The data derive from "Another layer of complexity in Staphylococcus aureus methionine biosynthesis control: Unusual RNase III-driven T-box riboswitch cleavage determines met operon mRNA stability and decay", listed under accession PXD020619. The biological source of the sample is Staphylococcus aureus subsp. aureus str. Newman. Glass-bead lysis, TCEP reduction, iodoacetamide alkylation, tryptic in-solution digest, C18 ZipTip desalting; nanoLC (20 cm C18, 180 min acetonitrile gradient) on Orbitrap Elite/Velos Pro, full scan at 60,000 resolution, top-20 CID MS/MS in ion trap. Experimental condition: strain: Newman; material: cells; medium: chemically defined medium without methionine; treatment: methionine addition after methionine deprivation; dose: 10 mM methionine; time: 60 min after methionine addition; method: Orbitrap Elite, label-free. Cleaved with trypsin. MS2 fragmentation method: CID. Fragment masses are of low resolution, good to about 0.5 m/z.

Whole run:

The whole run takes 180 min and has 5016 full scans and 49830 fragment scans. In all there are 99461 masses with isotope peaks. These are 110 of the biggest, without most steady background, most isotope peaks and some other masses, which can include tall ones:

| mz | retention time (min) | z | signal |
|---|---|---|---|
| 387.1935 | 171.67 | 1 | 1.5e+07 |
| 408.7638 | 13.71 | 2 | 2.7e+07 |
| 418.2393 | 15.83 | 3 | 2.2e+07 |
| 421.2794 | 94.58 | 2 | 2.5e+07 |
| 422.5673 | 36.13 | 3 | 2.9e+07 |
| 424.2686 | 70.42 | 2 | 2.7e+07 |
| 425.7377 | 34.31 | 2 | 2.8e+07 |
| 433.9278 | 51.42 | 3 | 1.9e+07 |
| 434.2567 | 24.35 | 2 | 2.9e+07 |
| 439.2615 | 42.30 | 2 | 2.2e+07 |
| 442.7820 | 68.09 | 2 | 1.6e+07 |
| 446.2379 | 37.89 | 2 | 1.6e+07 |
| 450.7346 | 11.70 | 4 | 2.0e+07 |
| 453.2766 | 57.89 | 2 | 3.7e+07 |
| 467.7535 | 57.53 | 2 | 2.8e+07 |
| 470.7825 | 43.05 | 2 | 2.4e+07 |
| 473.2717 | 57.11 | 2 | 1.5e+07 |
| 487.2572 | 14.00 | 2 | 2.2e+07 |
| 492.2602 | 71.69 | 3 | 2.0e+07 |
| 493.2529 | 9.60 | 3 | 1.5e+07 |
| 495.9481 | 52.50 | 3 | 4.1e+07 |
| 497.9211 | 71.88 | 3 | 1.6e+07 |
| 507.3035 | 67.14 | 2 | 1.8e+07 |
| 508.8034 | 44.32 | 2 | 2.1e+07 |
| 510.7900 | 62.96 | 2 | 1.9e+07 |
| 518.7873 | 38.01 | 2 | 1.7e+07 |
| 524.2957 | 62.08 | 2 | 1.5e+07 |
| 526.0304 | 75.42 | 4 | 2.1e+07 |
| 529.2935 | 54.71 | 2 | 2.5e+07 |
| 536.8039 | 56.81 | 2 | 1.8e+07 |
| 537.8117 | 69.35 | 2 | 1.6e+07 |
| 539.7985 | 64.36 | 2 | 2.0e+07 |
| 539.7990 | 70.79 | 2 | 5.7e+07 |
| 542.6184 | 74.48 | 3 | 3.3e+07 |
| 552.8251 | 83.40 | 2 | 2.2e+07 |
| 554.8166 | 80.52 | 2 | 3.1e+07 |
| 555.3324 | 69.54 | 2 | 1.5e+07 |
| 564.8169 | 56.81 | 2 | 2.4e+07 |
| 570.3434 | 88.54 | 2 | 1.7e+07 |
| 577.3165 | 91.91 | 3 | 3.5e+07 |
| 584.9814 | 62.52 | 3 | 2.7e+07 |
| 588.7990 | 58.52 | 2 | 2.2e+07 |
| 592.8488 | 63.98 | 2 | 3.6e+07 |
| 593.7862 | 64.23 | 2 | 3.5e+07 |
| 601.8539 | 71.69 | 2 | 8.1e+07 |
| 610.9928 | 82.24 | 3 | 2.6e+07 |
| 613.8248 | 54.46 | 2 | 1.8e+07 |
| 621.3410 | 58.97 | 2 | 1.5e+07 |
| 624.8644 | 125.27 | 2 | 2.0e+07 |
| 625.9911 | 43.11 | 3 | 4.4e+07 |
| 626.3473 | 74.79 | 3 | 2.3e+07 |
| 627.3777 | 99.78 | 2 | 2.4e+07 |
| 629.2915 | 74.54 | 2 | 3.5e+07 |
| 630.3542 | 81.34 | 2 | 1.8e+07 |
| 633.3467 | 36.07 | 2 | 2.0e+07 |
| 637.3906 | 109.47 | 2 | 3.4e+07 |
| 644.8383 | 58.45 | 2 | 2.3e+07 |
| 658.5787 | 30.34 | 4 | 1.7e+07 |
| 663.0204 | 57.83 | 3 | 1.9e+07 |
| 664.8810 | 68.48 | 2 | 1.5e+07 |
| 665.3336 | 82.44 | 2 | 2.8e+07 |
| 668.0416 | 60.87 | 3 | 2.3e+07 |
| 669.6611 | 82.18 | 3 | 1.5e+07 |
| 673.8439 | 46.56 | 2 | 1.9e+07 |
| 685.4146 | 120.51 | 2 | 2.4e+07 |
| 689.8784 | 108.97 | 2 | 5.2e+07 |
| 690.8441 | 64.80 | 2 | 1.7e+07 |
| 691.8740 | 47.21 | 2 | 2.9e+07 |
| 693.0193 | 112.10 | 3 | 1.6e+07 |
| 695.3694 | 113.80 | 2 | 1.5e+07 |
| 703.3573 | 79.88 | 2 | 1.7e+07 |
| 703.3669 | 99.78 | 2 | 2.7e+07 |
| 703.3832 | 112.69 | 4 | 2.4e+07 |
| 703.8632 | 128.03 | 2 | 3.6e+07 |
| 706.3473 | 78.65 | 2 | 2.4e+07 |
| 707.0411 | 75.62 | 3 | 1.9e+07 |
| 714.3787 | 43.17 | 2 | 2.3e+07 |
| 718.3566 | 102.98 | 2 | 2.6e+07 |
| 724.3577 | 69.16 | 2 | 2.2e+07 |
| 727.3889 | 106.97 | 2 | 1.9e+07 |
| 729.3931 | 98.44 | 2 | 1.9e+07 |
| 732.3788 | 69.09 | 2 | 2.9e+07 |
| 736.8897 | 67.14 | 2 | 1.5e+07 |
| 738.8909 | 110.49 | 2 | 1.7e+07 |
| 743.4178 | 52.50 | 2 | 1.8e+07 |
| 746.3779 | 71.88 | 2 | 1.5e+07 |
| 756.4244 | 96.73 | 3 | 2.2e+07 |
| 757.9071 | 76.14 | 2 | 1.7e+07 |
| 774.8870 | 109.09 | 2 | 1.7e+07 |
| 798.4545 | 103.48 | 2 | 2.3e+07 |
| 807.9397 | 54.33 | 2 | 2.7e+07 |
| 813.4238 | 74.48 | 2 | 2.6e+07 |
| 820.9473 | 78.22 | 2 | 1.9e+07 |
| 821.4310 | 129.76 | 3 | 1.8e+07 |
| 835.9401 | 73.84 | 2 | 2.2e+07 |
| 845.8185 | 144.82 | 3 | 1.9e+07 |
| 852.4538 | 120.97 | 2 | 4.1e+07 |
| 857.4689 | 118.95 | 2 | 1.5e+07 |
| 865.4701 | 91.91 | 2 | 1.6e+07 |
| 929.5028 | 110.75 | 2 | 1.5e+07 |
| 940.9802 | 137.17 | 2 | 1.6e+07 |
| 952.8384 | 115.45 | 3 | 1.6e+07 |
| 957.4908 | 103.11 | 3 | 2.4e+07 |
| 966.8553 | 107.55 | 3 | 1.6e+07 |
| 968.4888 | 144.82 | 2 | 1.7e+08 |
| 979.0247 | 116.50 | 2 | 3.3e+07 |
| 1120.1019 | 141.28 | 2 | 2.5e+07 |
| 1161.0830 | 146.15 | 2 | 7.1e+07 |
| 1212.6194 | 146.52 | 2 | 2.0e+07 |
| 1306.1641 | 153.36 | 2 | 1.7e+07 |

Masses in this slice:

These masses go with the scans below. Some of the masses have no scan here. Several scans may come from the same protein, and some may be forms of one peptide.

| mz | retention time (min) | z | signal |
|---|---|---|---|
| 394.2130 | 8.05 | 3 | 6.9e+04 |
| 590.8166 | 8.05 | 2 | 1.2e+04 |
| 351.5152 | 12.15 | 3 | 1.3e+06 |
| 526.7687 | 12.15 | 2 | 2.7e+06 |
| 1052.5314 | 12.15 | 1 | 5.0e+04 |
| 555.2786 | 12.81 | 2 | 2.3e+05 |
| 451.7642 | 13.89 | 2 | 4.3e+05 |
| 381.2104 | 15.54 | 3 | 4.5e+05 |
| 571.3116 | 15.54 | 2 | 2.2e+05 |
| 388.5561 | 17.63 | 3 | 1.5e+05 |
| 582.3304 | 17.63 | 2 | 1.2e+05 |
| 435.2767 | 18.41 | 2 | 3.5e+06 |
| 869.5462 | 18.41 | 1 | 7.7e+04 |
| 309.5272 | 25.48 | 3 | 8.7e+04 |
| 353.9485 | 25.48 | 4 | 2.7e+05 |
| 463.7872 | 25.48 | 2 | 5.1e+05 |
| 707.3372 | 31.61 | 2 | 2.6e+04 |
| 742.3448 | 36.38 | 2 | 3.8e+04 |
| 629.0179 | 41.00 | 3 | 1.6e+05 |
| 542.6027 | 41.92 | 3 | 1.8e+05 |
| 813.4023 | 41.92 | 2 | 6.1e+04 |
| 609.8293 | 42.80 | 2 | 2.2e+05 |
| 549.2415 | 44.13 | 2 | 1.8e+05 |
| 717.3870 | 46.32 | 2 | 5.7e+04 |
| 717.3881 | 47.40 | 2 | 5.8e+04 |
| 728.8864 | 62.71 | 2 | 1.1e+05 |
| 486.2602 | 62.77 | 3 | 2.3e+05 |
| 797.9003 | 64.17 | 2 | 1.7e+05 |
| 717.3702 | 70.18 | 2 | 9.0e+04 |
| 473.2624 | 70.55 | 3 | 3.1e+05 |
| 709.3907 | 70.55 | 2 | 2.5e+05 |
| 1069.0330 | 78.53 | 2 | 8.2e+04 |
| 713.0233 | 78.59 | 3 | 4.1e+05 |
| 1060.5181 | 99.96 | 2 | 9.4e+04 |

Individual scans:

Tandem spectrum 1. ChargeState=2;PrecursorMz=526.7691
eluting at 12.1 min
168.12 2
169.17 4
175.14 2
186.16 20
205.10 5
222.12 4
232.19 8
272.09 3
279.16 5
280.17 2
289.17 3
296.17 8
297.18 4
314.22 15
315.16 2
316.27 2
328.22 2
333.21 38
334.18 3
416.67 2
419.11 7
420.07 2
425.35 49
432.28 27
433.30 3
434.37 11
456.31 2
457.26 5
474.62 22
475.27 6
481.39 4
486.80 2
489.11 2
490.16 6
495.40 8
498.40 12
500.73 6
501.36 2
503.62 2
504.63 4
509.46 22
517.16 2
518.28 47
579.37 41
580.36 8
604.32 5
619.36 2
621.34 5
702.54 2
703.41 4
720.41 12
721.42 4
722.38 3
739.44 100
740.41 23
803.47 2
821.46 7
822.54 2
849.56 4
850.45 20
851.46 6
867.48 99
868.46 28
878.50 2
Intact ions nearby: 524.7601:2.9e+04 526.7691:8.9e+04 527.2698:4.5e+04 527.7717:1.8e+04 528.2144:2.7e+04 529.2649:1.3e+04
Putative IDs: {"GKQC[Carbamidomethyl]FVTGR": 0.99}
Protein: Large ribosomal subunit protein bL28 (rpmB, A6QGC4)
Fragment annotation: 739.44 (y6); 867.48 (y7); 425.35 (y7-H2O++); 579.37 (y5); 333.21 (y3); 868.46 (y7 13C); 432.28 (y4); 740.41 (y6 13C); 850.45 (y7-NH3 or a8); 186.16 (b2); 314.22 (b3); 498.40 (y8++); 720.41 (b6); 434.37 (y7++); 232.19 (y2); 296.17 (b3-H2O); 580.36 (y5 13C); 821.46 (b7); 457.26 (b4-NH3); 621.34 (b5); 604.32 (b5-NH3); 703.41 (b6-NH3); 169.17 (b2-NH3); 433.30 (y4 13C); 878.50 (b8); 168.12 (b2-H2O); 803.47 (b7-H2O); 175.14 (y1); 822.54 (b7 13C)

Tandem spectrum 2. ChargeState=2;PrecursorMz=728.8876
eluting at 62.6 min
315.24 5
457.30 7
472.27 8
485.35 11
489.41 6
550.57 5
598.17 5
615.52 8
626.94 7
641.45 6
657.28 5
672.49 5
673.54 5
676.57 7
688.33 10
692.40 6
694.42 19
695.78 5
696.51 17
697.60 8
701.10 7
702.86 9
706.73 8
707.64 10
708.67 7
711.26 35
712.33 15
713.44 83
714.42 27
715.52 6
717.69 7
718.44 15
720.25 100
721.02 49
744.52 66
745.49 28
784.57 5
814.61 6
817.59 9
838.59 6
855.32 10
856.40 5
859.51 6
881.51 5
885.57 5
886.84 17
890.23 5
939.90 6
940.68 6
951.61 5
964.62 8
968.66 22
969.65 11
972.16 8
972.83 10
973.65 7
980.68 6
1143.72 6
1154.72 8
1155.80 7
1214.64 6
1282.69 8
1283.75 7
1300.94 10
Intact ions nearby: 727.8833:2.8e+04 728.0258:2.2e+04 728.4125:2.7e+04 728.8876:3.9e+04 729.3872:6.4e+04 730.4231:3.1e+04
Putative IDs: {"RAQEIDAALWGAR": 0.99}
Protein: NH(3)-dependent NAD(+) synthetase (nadE, A0A380EL27)
Fragment annotation: 720.25 (precursor-H2O++); 713.44 (b6); 744.52 (y7); 745.49 (y7 13C); 714.42 (b6 13C); 968.66 (b9); 696.51 (b6-NH3); 485.35 (b4); 969.65 (b9 13C); 1300.94 (y12); 972.83 (y9); 472.27 (y4-NH3); 1154.72 (b10); 697.60 (b6-NH3 13C); 615.52 (y11++); 973.65 (y9 13C); 457.30 (a4); 1155.80 (b10 13C); 489.41 (y4); 838.59 (b8-NH3); 859.51 (y8); 673.54 (y6); 784.57 (b7); 951.61 (b9-NH3)

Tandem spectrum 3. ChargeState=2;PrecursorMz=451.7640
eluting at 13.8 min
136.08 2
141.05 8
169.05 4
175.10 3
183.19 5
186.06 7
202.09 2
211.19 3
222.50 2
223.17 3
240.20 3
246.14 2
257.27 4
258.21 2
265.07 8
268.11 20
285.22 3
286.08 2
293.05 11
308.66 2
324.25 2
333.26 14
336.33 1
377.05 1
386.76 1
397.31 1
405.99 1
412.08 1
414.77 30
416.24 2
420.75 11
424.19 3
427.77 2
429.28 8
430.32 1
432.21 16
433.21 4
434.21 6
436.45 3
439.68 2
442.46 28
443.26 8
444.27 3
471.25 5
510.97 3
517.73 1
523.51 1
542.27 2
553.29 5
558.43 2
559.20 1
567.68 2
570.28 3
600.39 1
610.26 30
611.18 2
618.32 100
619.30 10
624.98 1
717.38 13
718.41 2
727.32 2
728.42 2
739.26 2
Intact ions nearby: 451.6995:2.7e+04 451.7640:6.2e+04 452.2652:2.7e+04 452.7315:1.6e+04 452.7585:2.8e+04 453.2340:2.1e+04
Putative IDs: {"[Carbamidomethyl]-KVWVSAR": 0.75, "K[Carbamidomethyl]VWVSAR": 0.15}
Too few site-determining ions to place the modification firmly.
Protein: Large ribosomal subunit protein bL28 (rpmB, A6QGC4)
Fragment annotation, assuming the first: 618.32 (y5); 268.11 (b2-NH3); 432.21 (y4); 333.26 (y3); 717.38 (y6); 619.30 (y5 13C); 186.06 (b1); 553.29 (b4-NH3); 471.25 (b3); 433.21 (y4 13C); 257.27 (a2); 175.10 (y1); 570.28 (b4); 285.22 (b2); 246.14 (y2); 718.41 (y6 13C)

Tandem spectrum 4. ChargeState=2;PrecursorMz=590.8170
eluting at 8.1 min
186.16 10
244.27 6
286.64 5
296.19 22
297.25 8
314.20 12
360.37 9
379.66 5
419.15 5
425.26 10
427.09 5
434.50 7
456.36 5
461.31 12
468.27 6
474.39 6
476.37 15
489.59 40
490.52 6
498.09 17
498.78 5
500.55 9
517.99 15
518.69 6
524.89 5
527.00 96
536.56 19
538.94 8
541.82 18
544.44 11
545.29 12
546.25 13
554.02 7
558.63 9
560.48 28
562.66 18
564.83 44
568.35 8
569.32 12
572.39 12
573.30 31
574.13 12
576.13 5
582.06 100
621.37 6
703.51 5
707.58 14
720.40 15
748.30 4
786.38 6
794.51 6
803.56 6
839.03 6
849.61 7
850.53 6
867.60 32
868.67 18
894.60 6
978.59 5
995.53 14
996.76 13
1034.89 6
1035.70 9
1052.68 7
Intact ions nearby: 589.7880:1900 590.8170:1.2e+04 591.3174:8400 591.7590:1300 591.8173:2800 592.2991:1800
Compared with scan 1, this peptide measures about 128.10 Da heavier. The peaks in common include scan 1's b2, b3, b5 and b6. Moved by the same mass: scan 1's y2 to 360.37 (y3 here), y3 to 461.31 (y4 here), y4 to 560.48 (y5 here), y5 to 707.58 (y6 here), y6 to 867.60 (y7 here).
Putative IDs: {"GKQC[Carbamidomethyl]FVTGRK": 0.99}
Protein: Large ribosomal subunit protein bL28 (rpmB, A6QGC4)
Fragment annotation: 582.06 (precursor-H2O++); 867.60 (y7); 560.48 (y5); 296.19 (b3-H2O); 868.67 (y7 13C); 720.40 (b6); 517.99 (b9++); 707.58 (y6); 995.53 (y8); 314.20 (b3); 461.31 (y4); 186.16 (b2); 360.37 (y3); 849.61 (y7-H2O); 434.50 (y7++); 621.37 (b5); 803.56 (b7-H2O); 474.39 (b4); 978.59 (y8-NH3); 703.51 (b6-NH3); 456.36 (b4-H2O)

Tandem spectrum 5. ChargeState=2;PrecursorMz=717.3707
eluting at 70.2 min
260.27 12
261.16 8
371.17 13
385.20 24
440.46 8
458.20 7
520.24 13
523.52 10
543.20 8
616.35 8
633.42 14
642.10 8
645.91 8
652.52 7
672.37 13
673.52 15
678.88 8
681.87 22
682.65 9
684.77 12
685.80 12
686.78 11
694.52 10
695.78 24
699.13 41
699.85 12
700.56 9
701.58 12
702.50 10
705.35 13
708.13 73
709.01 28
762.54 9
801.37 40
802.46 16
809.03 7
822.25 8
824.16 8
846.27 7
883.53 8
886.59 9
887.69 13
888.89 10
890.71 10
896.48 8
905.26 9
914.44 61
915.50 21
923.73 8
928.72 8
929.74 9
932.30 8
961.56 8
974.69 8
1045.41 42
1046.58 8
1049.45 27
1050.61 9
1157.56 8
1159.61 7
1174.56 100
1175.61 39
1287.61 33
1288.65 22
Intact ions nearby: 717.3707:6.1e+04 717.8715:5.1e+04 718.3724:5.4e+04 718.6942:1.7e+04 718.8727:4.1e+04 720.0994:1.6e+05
Putative IDs: {"RIDSAEEIMELK": 0.99}
Protein: NH(3)-dependent NAD(+) synthetase (nadE, A0A380EL27)
Fragment annotation: 1174.56 (b10); 708.13 (precursor-H2O++); 914.44 (b8); 1045.41 (b9); 801.37 (b7); 1175.61 (b10 13C); 1287.61 (b11); 1049.45 (y9); 385.20 (b3); 1288.65 (b11 13C); 915.50 (b8 13C); 802.46 (b7 13C); 633.42 (y5); 520.24 (y4); 672.37 (b6); 371.17 (y3-H2O); 260.27 (y2); 762.54 (y6); 1050.61 (y9 13C); 1046.58 (b9 13C); 616.35 (y5-NH3); 543.20 (b5); 896.48 (b8-H2O); 1157.56 (b10-NH3)

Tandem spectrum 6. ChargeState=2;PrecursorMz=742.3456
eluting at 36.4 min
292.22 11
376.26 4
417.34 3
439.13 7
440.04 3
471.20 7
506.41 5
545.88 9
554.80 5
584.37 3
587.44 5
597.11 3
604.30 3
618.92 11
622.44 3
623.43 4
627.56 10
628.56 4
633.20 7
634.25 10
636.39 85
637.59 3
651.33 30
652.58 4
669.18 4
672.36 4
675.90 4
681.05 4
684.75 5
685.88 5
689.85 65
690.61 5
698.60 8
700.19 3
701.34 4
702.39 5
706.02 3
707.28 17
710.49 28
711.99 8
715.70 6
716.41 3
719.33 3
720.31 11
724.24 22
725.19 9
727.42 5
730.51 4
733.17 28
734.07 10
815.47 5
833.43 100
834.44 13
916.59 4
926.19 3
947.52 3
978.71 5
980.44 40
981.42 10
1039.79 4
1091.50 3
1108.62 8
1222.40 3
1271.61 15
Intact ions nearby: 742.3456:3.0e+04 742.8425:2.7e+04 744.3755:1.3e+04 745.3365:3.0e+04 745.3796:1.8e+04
Putative IDs: {"LVYQM[Oxidation]PTEDESR": 0.90}
Protein: NH(3)-dependent NAD(+) synthetase (nadE, A0A380EL27)
Fragment annotation: 833.43 (y7); 636.39 (y10++); 980.44 (y8); 651.33 (b5); 733.17 (precursor-H2O++); 1271.61 (y10); 834.44 (y7 13C); 981.42 (y8 13C); 634.25 (b5-NH3); 627.56 (y10-H2O++); 545.88 (y9-H2O++); 1108.62 (y9); 554.80 (y9++); 815.47 (y7-H2O); 506.41 (y4); 730.51 (b6-H2O); 376.26 (b3); 623.43 (a5); 719.33 (y6-NH3); 1091.50 (y9-NH3); 417.34 (y7++)

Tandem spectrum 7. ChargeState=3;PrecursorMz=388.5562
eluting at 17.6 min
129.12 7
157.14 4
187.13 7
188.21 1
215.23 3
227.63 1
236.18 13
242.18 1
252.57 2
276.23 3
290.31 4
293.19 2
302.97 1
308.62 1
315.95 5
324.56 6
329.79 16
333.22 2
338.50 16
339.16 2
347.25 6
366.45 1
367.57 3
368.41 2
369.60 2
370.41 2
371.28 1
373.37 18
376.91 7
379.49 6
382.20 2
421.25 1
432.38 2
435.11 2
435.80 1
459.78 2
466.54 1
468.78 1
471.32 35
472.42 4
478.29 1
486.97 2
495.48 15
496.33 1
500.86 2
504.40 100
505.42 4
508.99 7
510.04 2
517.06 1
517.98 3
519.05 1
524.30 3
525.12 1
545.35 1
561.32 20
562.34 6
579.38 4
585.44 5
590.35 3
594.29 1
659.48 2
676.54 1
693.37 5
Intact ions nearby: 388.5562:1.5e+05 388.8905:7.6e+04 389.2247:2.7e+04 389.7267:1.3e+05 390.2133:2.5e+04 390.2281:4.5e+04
Putative IDs: {"GVAHLTNPQVK": 0.99}
Protein: Uncharacterized protein (NWMN_0860, A0A0H3K7T7)
Fragment annotation: 504.40 (y9++); 471.32 (y4); 561.32 (b6-H2O); 338.50 (b7-H2O++); 495.48 (y9-H2O++); 236.18 (y4++); 562.34 (b6-H2O 13C); 693.37 (b7); 585.44 (y5); 157.14 (b2); 579.38 (b6); 472.42 (y4 13C); 290.31 (b6++); 293.19 (y5++)

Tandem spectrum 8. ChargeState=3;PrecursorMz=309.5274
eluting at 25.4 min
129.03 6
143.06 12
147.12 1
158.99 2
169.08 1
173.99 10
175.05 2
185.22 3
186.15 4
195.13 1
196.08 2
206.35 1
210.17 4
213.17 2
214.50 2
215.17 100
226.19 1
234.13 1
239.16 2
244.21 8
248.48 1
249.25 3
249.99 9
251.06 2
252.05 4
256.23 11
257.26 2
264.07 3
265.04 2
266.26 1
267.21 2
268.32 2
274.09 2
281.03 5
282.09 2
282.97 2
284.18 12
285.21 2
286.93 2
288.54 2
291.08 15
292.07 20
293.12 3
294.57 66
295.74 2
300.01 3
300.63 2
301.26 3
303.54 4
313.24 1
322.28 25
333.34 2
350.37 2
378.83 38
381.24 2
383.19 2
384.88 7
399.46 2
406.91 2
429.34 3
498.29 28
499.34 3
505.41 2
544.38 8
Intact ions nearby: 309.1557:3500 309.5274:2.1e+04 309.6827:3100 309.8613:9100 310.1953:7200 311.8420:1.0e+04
Putative IDs: {"[Carbamidomethyl]-ILVDGKPK": 0.75}
Protein: Large ribosomal subunit protein bL28 (rpmB, A6QGC4), if the peptide is right
Fragment annotation: 215.17 (y4++); 378.83 (y7++); 498.29 (b4); 322.28 (y6++); 284.18 (b2); 256.23 (a2); 249.99 (b4++); 244.21 (y2); 544.38 (y5); 499.34 (b4 13C); 429.34 (y4)

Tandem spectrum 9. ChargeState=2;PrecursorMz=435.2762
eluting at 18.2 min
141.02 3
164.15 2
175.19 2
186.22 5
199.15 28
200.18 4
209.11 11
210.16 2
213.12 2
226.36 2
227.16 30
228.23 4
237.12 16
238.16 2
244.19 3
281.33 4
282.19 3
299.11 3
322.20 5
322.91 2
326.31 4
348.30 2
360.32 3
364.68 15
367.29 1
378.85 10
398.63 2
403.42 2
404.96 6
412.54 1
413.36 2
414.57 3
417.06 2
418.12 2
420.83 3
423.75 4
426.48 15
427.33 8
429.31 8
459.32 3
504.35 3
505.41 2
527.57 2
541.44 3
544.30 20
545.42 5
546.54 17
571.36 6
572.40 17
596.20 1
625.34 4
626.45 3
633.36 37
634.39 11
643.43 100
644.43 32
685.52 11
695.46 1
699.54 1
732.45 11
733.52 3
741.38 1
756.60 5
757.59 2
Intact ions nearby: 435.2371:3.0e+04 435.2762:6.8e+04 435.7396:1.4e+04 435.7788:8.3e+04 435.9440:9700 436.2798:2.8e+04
Putative IDs: {"ILVDGKPK": 0.99}
Protein: Large ribosomal subunit protein bL28 (rpmB, A6QGC4)
Fragment annotation: 643.43 (y6); 644.43 (y6 13C); 227.16 (b2); 199.15 (a2); 544.30 (y5); 426.48 (precursor-H2O++); 209.11 (b2-H2O); 378.85 (y7++); 429.31 (y4); 545.42 (y5 13C); 756.60 (y7); 322.20 (y6++); 625.34 (y6-H2O); 326.31 (b3); 244.19 (y2); 757.59 (y7 13C)

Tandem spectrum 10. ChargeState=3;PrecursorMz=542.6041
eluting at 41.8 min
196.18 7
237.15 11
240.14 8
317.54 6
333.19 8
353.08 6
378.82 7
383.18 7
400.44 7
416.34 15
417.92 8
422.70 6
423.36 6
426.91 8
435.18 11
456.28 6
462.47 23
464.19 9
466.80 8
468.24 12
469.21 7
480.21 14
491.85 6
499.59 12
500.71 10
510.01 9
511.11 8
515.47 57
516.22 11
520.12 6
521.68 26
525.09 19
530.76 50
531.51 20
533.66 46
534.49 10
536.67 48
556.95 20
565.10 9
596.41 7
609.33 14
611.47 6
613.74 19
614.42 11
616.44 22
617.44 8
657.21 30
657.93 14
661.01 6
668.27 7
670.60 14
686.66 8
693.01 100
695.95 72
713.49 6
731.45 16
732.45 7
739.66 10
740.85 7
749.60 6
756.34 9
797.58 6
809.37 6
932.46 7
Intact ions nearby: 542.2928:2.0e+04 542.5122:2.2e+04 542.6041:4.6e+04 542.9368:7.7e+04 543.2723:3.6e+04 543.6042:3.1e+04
Putative IDs: {"QIASNDKLM[Oxidation]EFGTR": 0.99}
Protein: NH(3)-dependent NAD(+) synthetase (nadE, A0A380EL27)
Fragment annotation: 693.01 (y12++); 536.67 (precursor-H2O+++); 657.21 (y11++); 556.95 (y9++); 613.74 (y10++); 480.21 (y4); 609.33 (y5); 499.59 (y8++); 435.18 (y7++); 756.34 (y6); 333.19 (y3); 383.18 (b4-NH3); 749.60 (y13++)

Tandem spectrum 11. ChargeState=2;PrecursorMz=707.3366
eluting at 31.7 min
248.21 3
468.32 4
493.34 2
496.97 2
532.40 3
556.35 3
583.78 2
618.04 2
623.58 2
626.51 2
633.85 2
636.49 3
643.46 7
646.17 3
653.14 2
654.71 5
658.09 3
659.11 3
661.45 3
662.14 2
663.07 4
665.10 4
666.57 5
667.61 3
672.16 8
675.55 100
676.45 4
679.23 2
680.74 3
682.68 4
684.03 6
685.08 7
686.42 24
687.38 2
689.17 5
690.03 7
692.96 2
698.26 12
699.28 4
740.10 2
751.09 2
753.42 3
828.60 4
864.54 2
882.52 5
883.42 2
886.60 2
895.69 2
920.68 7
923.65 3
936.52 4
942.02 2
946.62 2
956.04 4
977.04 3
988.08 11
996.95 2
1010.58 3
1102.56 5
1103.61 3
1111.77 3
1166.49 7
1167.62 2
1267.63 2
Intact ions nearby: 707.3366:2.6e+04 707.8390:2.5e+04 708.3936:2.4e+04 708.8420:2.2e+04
Putative IDs: {"RM[Oxidation]LDEAGFTETK": 0.99}
Protein: NH(3)-dependent NAD(+) synthetase (nadE, A0A380EL27)
Fragment annotation: 698.26 (precursor-H2O++); 1166.49 (b10); 643.46 (b5-H2O); 882.52 (y8); 936.52 (b8); 661.45 (b5); 532.40 (b4); 753.42 (y7); 248.21 (y2); 1167.62 (b10 13C); 883.42 (y8 13C); 864.54 (y8-H2O); 1267.63 (b11)

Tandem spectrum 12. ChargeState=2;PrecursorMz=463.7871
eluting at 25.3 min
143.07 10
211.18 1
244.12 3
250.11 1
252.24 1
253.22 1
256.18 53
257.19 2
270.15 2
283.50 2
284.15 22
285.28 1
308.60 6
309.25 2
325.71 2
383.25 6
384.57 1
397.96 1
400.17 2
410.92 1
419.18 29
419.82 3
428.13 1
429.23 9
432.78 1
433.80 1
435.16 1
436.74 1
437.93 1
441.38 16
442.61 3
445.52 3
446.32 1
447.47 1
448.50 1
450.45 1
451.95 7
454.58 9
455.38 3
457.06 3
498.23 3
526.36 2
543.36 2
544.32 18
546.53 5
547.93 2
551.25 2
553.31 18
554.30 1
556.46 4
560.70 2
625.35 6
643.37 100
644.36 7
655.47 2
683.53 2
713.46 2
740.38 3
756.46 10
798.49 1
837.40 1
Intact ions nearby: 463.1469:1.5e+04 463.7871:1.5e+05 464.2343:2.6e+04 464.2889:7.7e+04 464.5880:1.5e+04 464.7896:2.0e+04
Compared with scan 9, the neutral mass is about 57.02 Da heavier. The peaks in common include scan 9's y2, y4, y5, y6 and y7. Moved by the same mass: that scan's b2 to 284.15, b3 to 383.25.
Putative IDs: {"[Carbamidomethyl]-ILVDGKPK": 0.80}
Protein: Large ribosomal subunit protein bL28 (rpmB, A6QGC4), if the peptide is right
Fragment annotation: 643.37 (y6); 256.18 (a2); 284.15 (b2); 544.32 (y5); 143.07 (a1); 756.46 (y7); 429.23 (y4); 454.58 (precursor-H2O++); 644.36 (y6 13C); 383.25 (b3); 625.35 (y6-H2O); 244.12 (y2); 498.23 (b4)

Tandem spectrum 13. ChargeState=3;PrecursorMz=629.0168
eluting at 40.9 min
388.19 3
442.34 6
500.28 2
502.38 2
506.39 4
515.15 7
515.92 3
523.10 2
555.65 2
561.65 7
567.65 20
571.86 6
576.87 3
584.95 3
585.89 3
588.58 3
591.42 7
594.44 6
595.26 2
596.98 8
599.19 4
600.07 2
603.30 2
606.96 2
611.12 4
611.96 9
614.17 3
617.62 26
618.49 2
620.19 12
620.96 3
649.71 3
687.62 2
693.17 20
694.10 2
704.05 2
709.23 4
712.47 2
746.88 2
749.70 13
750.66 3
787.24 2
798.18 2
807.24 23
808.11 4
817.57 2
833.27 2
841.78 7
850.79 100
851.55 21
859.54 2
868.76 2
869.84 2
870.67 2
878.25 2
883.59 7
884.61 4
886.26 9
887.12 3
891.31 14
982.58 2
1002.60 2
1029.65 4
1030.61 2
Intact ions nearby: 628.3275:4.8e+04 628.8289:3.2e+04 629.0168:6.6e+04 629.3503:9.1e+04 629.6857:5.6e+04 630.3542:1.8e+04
Putative IDs: {"NASDISTGKKPVEQLGIK": 0.99}
Protein: Uncharacterized protein (NWMN_0860, A0A0H3K7T7)
Fragment annotation: 850.79 (y16++); 807.24 (y15++); 567.65 (y16+++); 693.17 (y13++); 749.70 (y14++); 886.26 (y17++); 883.59 (y8); 884.61 (y8 13C); 506.39 (y9++); 388.19 (b4)

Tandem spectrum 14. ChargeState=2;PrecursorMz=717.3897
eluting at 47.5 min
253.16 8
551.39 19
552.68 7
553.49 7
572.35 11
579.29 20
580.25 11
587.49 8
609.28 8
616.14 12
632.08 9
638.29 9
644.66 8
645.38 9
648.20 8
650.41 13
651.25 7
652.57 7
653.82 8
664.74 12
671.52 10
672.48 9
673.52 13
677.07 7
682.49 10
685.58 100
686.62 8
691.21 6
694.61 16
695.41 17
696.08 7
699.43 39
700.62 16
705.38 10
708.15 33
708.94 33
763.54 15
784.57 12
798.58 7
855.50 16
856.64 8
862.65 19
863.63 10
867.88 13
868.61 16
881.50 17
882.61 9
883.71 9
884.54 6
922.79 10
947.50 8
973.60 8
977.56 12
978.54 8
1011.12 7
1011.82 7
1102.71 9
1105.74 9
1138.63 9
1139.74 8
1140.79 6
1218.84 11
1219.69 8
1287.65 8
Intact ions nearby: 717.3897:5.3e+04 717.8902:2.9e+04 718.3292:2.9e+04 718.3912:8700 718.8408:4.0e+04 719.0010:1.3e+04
Putative IDs: {"SKLQDVIVQEM[Oxidation]K": 0.99}
Protein: NH(3)-dependent NAD(+) synthetase (nadE, A0A380EL27)
Fragment annotation: 708.15 (precursor-H2O++); 862.65 (y7); 551.39 (y4); 763.54 (y6); 650.41 (y5); 977.56 (y8); 784.57 (b7); 1218.84 (y10); 572.35 (b5); 863.63 (y7 13C); 671.52 (b6); 1105.74 (y9); 1219.69 (y10 13C); 1287.65 (b11); 644.66 (b11++); 978.54 (y8 13C); 1011.82 (b9); 553.49 (y9++); 651.25 (y5 13C)

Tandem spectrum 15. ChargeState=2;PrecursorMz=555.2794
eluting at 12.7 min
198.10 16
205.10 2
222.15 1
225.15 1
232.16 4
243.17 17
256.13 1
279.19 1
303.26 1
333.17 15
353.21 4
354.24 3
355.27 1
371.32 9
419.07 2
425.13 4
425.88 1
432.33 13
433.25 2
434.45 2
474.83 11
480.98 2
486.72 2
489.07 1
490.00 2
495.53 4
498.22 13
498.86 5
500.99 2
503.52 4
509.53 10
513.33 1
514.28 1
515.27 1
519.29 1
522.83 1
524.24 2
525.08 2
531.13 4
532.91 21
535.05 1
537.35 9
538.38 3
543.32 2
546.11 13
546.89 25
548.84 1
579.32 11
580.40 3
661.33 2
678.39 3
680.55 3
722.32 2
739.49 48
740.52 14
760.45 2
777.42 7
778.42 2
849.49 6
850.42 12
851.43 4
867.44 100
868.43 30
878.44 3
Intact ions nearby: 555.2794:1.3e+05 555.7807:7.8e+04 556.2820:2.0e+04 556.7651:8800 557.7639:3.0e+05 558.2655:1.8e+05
Against scan 1, the neutral mass is about 57.02 Da heavier. Shared peaks include scan 1's y2, y3, y4, y5, y6, y7, y7++ and y8++. Shifted by that mass: that scan's b2 to 243.17, b3 to 371.32, b5 to 678.39, b6 to 777.42, b7 to 878.44.
Putative IDs: {"[Carbamidomethyl]-GKQC[Carbamidomethyl]FVTGR": 0.85}
Protein: Large ribosomal subunit protein bL28 (rpmB, A6QGC4)
Fragment annotation: 867.44 (y7); 739.49 (y6); 868.43 (y7 13C); 243.17 (b2); 333.17 (y3); 740.52 (y6 13C); 498.22 (y8++); 546.11 (precursor-H2O++); 432.33 (y4); 850.42 (y7-NH3 or a7); 579.32 (y5); 371.32 (b3); 777.42 (b6); 849.49 (y7-H2O); 232.16 (y2); 531.13 (b4); 353.21 (b3-H2O); 878.44 (b7); 678.39 (b5); 580.40 (y5 13C); 722.32 (y6-NH3); 434.45 (y7++); 778.42 (b6 13C); 433.25 (y4 13C)

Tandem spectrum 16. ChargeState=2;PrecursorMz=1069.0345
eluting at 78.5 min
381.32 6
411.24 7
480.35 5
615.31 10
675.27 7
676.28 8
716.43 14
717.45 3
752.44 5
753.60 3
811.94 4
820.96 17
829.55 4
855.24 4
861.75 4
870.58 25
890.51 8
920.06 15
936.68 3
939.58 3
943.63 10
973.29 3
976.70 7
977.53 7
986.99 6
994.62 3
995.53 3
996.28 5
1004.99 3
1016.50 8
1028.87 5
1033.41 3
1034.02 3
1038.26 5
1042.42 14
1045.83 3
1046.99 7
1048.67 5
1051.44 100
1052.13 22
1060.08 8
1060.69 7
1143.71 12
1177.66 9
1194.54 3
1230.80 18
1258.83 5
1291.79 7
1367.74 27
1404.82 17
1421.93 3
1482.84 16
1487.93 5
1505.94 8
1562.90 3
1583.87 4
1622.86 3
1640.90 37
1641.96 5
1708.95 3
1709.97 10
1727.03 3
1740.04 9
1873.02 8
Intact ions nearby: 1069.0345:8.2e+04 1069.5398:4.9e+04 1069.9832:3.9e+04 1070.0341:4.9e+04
Putative IDs: {"QGIVVGTDHSAENITGFYTK": 0.99}
Protein: NH(3)-dependent NAD(+) synthetase (nadE, A0A380EL27)
Fragment annotation: 1640.90 (y15); 1367.74 (y12); 870.58 (y16++); 1230.80 (y11); 1404.82 (b14-NH3); 820.96 (y15++); 1482.84 (y13); 920.06 (y17++); 716.43 (y6); 1143.71 (y10); 943.63 (y8); 1709.97 (b17-NH3); 615.31 (y5); 1740.04 (y16); 1177.66 (b12-NH3); 1873.02 (b18-NH3); 1060.08 (precursor-H2O++); 890.51 (b9-NH3); 1505.94 (b15-NH3); 977.53 (b10-NH3); 1291.79 (b13-NH3); 411.24 (y3); 381.32 (b4-NH3); 1048.67 (b11-NH3); 752.44 (b8-H2O); 1641.96 (y15 13C); 480.35 (b5-NH3); 1583.87 (y14); 829.55 (y7); 717.45 (y6 13C); 1562.90 (b16-NH3); 1421.93 (b14); 1622.86 (y15-H2O); 994.62 (b10); 1708.95 (b17-H2O); 1727.03 (b17)

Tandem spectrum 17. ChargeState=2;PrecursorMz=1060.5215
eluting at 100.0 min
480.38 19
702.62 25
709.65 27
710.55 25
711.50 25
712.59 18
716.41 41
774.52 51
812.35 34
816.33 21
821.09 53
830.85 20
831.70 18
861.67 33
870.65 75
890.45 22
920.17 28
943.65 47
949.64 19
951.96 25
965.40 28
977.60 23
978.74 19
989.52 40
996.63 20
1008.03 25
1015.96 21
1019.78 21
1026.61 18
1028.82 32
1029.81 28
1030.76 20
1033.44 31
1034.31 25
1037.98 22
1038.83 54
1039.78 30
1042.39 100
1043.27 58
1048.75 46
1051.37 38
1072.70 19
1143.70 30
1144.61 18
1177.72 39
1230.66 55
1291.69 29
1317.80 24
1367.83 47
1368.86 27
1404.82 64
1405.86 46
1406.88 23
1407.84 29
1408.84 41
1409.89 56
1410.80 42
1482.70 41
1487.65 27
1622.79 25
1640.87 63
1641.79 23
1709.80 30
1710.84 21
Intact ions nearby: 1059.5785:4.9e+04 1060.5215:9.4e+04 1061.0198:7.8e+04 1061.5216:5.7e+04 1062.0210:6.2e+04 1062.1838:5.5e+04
Against scan 16, the neutral mass is about 17.03 Da lighter. Recurring here: scan 16's y10, y11, y12, y13, y15, y15++, y16++ and y17++. Moved by the same mass: scan 16's b10 to 977.60, b14 to 1404.82, b17 to 1709.80.
Putative IDs: {"[Gln->pyro-Glu]-QGIVVGTDHSAENITGFYTK": 0.99}
Protein: NH(3)-dependent NAD(+) synthetase (nadE, A0A380EL27)
Fragment annotation: 870.65 (y16++); 1404.82 (b14); 1640.87 (y15); 1230.66 (y11); 821.09 (y15++); 943.65 (y8); 1367.83 (y12); 1405.86 (b14 13C); 1048.75 (b11); 716.41 (y6); 1482.70 (y13); 1177.72 (b12); 1051.37 (precursor-H2O++); 1709.80 (b17); 1143.70 (y10); 1291.69 (b13); 920.17 (y17++); 1368.86 (y12 13C); 1622.79 (y15-H2O); 977.60 (b10); 1641.79 (y15 13C); 890.45 (b9); 1710.84 (b17 13C); 1072.70 (y9); 949.64 (a10); 480.38 (b5); 1144.61 (y10 13C)

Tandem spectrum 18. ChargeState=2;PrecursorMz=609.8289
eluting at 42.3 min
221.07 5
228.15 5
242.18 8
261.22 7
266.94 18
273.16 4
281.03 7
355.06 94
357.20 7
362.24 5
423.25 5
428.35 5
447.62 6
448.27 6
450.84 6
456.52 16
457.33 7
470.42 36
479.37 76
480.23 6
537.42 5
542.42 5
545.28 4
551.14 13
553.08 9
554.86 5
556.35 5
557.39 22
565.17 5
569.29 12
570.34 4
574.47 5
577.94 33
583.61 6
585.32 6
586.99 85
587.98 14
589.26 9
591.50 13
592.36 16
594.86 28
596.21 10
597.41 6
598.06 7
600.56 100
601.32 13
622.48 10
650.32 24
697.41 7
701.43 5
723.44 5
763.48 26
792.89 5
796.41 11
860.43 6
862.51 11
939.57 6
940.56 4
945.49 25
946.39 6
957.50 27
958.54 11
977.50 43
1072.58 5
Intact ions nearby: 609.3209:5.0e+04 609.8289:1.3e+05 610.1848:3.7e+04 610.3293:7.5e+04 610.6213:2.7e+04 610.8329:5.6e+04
Against scan 14, the neutral mass is about 215.12 Da lighter. Recurring here: that scan's y4, y5, y6, y7 and y8. Moved by the same mass: that scan's b5 to 357.20 (b3 here), b7 to 569.29 (b5 here), b9 to 796.41 (b7 here), b11 to 1072.58 (b9 here).
Putative IDs: {"LQDVIVQEM[Oxidation]K": 0.90}
Protein: NH(3)-dependent NAD(+) synthetase (nadE, A0A380EL27)
Fragment annotation: 600.56 (precursor-H2O++); 977.50 (y8); 763.48 (y6); 650.32 (y5); 551.14 (y4); 569.29 (b5); 796.41 (b7); 862.51 (y7); 242.18 (b2); 357.20 (b3); 423.25 (y3); 428.35 (a4); 1072.58 (b9); 570.34 (b5 13C)

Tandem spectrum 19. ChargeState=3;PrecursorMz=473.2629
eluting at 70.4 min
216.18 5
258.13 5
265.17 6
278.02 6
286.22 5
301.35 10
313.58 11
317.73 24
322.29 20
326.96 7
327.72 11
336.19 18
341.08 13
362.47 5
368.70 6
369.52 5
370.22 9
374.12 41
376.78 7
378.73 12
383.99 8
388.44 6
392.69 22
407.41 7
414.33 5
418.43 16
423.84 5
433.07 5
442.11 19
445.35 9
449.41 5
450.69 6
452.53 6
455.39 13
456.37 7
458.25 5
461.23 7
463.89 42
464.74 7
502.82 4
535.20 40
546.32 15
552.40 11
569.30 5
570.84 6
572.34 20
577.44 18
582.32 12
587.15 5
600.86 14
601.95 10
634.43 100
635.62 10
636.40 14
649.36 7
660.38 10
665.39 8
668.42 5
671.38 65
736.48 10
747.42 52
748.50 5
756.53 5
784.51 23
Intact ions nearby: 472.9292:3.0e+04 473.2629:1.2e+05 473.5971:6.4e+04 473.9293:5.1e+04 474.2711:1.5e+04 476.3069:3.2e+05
Against scan 14, the neutral mass is about 16.00 Da lighter. Recurring here: scan 14's b5, b6 and b7. Moved by the same mass, divided by the ion's charge: that scan's b11++ to 636.40, y4 to 535.20, y5 to 634.43, y6 to 747.42.
Putative IDs: {"SKLQDVIVQEMK": 0.99}
Protein: NH(3)-dependent NAD(+) synthetase (nadE, A0A380EL27)
Fragment annotation: 634.43 (y5); 671.38 (b6); 747.42 (y6); 374.12 (y6++); 535.20 (y4); 317.73 (y5++); 784.51 (b7); 392.69 (b7++); 572.34 (b5); 336.19 (b6++); 636.40 (b11++); 635.62 (y5 13C); 570.84 (b10++); 423.84 (y7++); 216.18 (b2); 748.50 (y6 13C)

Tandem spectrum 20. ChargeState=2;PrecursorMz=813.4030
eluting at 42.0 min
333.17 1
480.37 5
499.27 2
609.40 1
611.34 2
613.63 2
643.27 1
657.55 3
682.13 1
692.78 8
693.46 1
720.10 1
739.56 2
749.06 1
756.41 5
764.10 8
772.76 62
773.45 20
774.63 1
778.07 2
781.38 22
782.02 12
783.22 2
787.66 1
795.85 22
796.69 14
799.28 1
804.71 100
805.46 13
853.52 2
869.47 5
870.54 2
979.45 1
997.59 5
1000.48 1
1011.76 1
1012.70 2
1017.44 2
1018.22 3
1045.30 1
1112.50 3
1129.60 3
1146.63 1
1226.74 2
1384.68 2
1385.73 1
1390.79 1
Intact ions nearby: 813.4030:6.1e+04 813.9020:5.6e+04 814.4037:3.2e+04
Same neutral mass as scan 10, at another charge and at about the same time. The peaks in common include that scan's y4, y6, y8++, y11++ and y12++.
Putative IDs: {"QIASNDKLM[Oxidation]EFGTR": 0.99}
Protein: NH(3)-dependent NAD(+) synthetase (nadE, A0A380EL27)
Fragment annotation: 804.71 (precursor-H2O++); 692.78 (y12++); 480.37 (y4); 997.59 (y8); 756.41 (y6); 869.47 (y7); 657.55 (y11++); 1112.50 (y9); 1129.60 (b10-NH3); 1384.68 (y12); 499.27 (y8++); 739.56 (b7-H2O); 611.34 (b6-H2O); 1385.73 (y12 13C); 1146.63 (b10)

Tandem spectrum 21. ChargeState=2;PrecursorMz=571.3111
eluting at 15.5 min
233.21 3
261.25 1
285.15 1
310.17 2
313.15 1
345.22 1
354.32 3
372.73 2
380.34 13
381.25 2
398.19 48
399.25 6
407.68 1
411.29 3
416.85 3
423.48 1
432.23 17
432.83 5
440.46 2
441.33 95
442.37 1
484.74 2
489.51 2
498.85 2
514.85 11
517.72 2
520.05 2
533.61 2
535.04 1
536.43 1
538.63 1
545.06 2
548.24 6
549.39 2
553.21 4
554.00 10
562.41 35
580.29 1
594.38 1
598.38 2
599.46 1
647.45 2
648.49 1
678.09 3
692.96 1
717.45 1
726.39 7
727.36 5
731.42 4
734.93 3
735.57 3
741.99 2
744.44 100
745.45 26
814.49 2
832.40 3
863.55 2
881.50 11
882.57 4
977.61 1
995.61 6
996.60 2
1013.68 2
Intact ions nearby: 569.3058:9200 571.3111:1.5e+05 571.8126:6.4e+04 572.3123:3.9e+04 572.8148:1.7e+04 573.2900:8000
Putative IDs: {"LFHPVHTYK": 0.99}
Protein: NH(3)-dependent NAD(+) synthetase (nadE, A0A380EL27)
Fragment annotation: 744.44 (y6); 441.33 (y7++); 398.19 (b3); 562.41 (precursor-H2O++); 745.45 (y6 13C); 432.23 (y7-H2O++); 380.34 (b3-H2O); 881.50 (y7); 514.85 (y8++); 726.39 (y6-H2O); 548.24 (y4); 399.25 (b3 13C); 995.61 (b8); 882.57 (y7 13C); 731.42 (b6); 411.29 (y3); 233.21 (a2); 832.40 (b7); 310.17 (y2); 549.39 (y4 13C); 647.45 (y5); 863.55 (y7-H2O); 814.49 (b7-H2O); 996.60 (b8 13C); 381.25 (b3-H2O 13C)

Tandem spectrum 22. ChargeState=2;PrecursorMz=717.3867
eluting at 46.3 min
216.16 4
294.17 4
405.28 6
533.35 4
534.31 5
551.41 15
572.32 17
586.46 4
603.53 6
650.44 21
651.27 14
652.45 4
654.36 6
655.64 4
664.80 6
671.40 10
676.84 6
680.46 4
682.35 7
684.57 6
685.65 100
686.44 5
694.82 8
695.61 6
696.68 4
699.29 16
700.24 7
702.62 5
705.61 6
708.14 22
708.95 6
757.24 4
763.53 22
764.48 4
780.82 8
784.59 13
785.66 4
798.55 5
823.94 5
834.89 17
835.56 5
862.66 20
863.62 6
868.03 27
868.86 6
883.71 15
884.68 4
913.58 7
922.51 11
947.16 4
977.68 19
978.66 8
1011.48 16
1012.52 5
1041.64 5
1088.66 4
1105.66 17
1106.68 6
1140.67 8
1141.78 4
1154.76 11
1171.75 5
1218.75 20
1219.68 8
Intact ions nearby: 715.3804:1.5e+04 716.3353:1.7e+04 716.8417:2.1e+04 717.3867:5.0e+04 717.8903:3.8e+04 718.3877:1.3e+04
Same precursor as scan 14. The peaks in common include scan 14's b9, y4, y5, y6, y7, y8, y9 and y10.
Putative IDs: {"SKLQDVIVQEM[Oxidation]K": 0.99}
Protein: NH(3)-dependent NAD(+) synthetase (nadE, A0A380EL27)
Fragment annotation: 763.53 (y6); 650.44 (y5); 862.66 (y7); 1218.75 (y10); 977.68 (y8); 572.32 (b5); 1105.66 (y9); 1011.48 (b9); 883.71 (b8); 551.41 (y4); 784.59 (b7); 671.40 (b6); 1140.67 (b10); 978.66 (y8 13C); 1219.68 (y10 13C); 863.62 (y7 13C); 1106.68 (y9 13C); 654.36 (b6-NH3); 405.28 (y3-H2O); 534.31 (y4-NH3); 1012.52 (b9 13C); 294.17 (y2); 1088.66 (y9-NH3); 216.16 (b2); 884.68 (b8 13C); 533.35 (y4-H2O); 764.48 (y6 13C); 1141.78 (b10 13C); 785.66 (b7 13C)

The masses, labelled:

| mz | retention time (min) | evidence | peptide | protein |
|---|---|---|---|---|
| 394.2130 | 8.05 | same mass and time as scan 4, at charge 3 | GKQC[Carbamidomethyl]FVTGRK | rpmB |
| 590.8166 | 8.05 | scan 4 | GKQC[Carbamidomethyl]FVTGRK | rpmB |
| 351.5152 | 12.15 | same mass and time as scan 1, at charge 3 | GKQC[Carbamidomethyl]FVTGR | rpmB |
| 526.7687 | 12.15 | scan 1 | GKQC[Carbamidomethyl]FVTGR | rpmB |
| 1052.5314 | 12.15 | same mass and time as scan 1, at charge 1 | GKQC[Carbamidomethyl]FVTGR | rpmB |
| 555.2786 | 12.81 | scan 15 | [Carbamidomethyl]-GKQC[Carbamidomethyl]FVTGR | rpmB |
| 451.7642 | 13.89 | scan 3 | [Carbamidomethyl]-KVWVSAR (site uncertain) | rpmB |
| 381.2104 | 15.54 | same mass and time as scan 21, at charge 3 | LFHPVHTYK | nadE |
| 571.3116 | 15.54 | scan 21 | LFHPVHTYK | nadE |
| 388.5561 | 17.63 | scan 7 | GVAHLTNPQVK | Uncharacterized protein (A0A0H3K7T7) |
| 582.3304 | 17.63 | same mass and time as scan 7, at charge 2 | GVAHLTNPQVK | Uncharacterized protein (A0A0H3K7T7) |
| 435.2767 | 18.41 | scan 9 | ILVDGKPK | rpmB |
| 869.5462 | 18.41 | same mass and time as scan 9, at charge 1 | ILVDGKPK | rpmB |
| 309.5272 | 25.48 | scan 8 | [Carbamidomethyl]-ILVDGKPK (uncertain) | rpmB, if the peptide is right |
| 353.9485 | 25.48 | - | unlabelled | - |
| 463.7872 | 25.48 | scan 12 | [Carbamidomethyl]-ILVDGKPK (uncertain) | rpmB, if the peptide is right |
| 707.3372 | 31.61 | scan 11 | RM[Oxidation]LDEAGFTETK | nadE |
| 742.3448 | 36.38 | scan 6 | LVYQM[Oxidation]PTEDESR | nadE |
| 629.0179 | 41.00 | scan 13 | NASDISTGKKPVEQLGIK | Uncharacterized protein (A0A0H3K7T7) |
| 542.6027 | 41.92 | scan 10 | QIASNDKLM[Oxidation]EFGTR | nadE |
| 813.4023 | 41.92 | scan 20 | QIASNDKLM[Oxidation]EFGTR | nadE |
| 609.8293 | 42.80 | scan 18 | LQDVIVQEM[Oxidation]K | nadE |
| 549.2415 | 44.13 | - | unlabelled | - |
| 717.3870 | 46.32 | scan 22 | SKLQDVIVQEM[Oxidation]K | nadE |
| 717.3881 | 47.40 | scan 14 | SKLQDVIVQEM[Oxidation]K | nadE |
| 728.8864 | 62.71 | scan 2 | RAQEIDAALWGAR | nadE |
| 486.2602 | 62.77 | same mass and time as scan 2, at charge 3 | RAQEIDAALWGAR | nadE |
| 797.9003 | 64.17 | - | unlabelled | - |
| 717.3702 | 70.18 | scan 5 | RIDSAEEIMELK | nadE |
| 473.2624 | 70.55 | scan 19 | SKLQDVIVQEMK | nadE |
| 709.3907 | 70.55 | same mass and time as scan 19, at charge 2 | SKLQDVIVQEMK | nadE |
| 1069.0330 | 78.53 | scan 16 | QGIVVGTDHSAENITGFYTK | nadE |
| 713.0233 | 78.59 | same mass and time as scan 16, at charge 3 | QGIVVGTDHSAENITGFYTK | nadE |
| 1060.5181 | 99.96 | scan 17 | [Gln->pyro-Glu]-QGIVVGTDHSAENITGFYTK | nadE |

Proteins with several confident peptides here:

- Scans 1, 3, 4, 9 and 15: 4 peptides of Large ribosomal subunit protein bL28 (rpmB, A6QGC4). These scans cover residues 2-11 and 38-52 of its 62 residues. Scans 8 and 12 may belong here too.
- Scans 2, 5, 6, 10, 11, 14, 16, 17, 18, 19, 20, 21 and 22: 9 peptides of NH(3)-dependent NAD(+) synthetase (nadE, A0A380EL27). These scans cover residues 49-75, 176-187, 295-303, 325-336, 390-401, 405-416 and 541-560 of its 661 residues.
- Scans 7 and 13: 2 peptides of Uncharacterized protein (NWMN_0860, A0A0H3K7T7). These scans cover residues 140-157 and 510-520 of its 551 residues.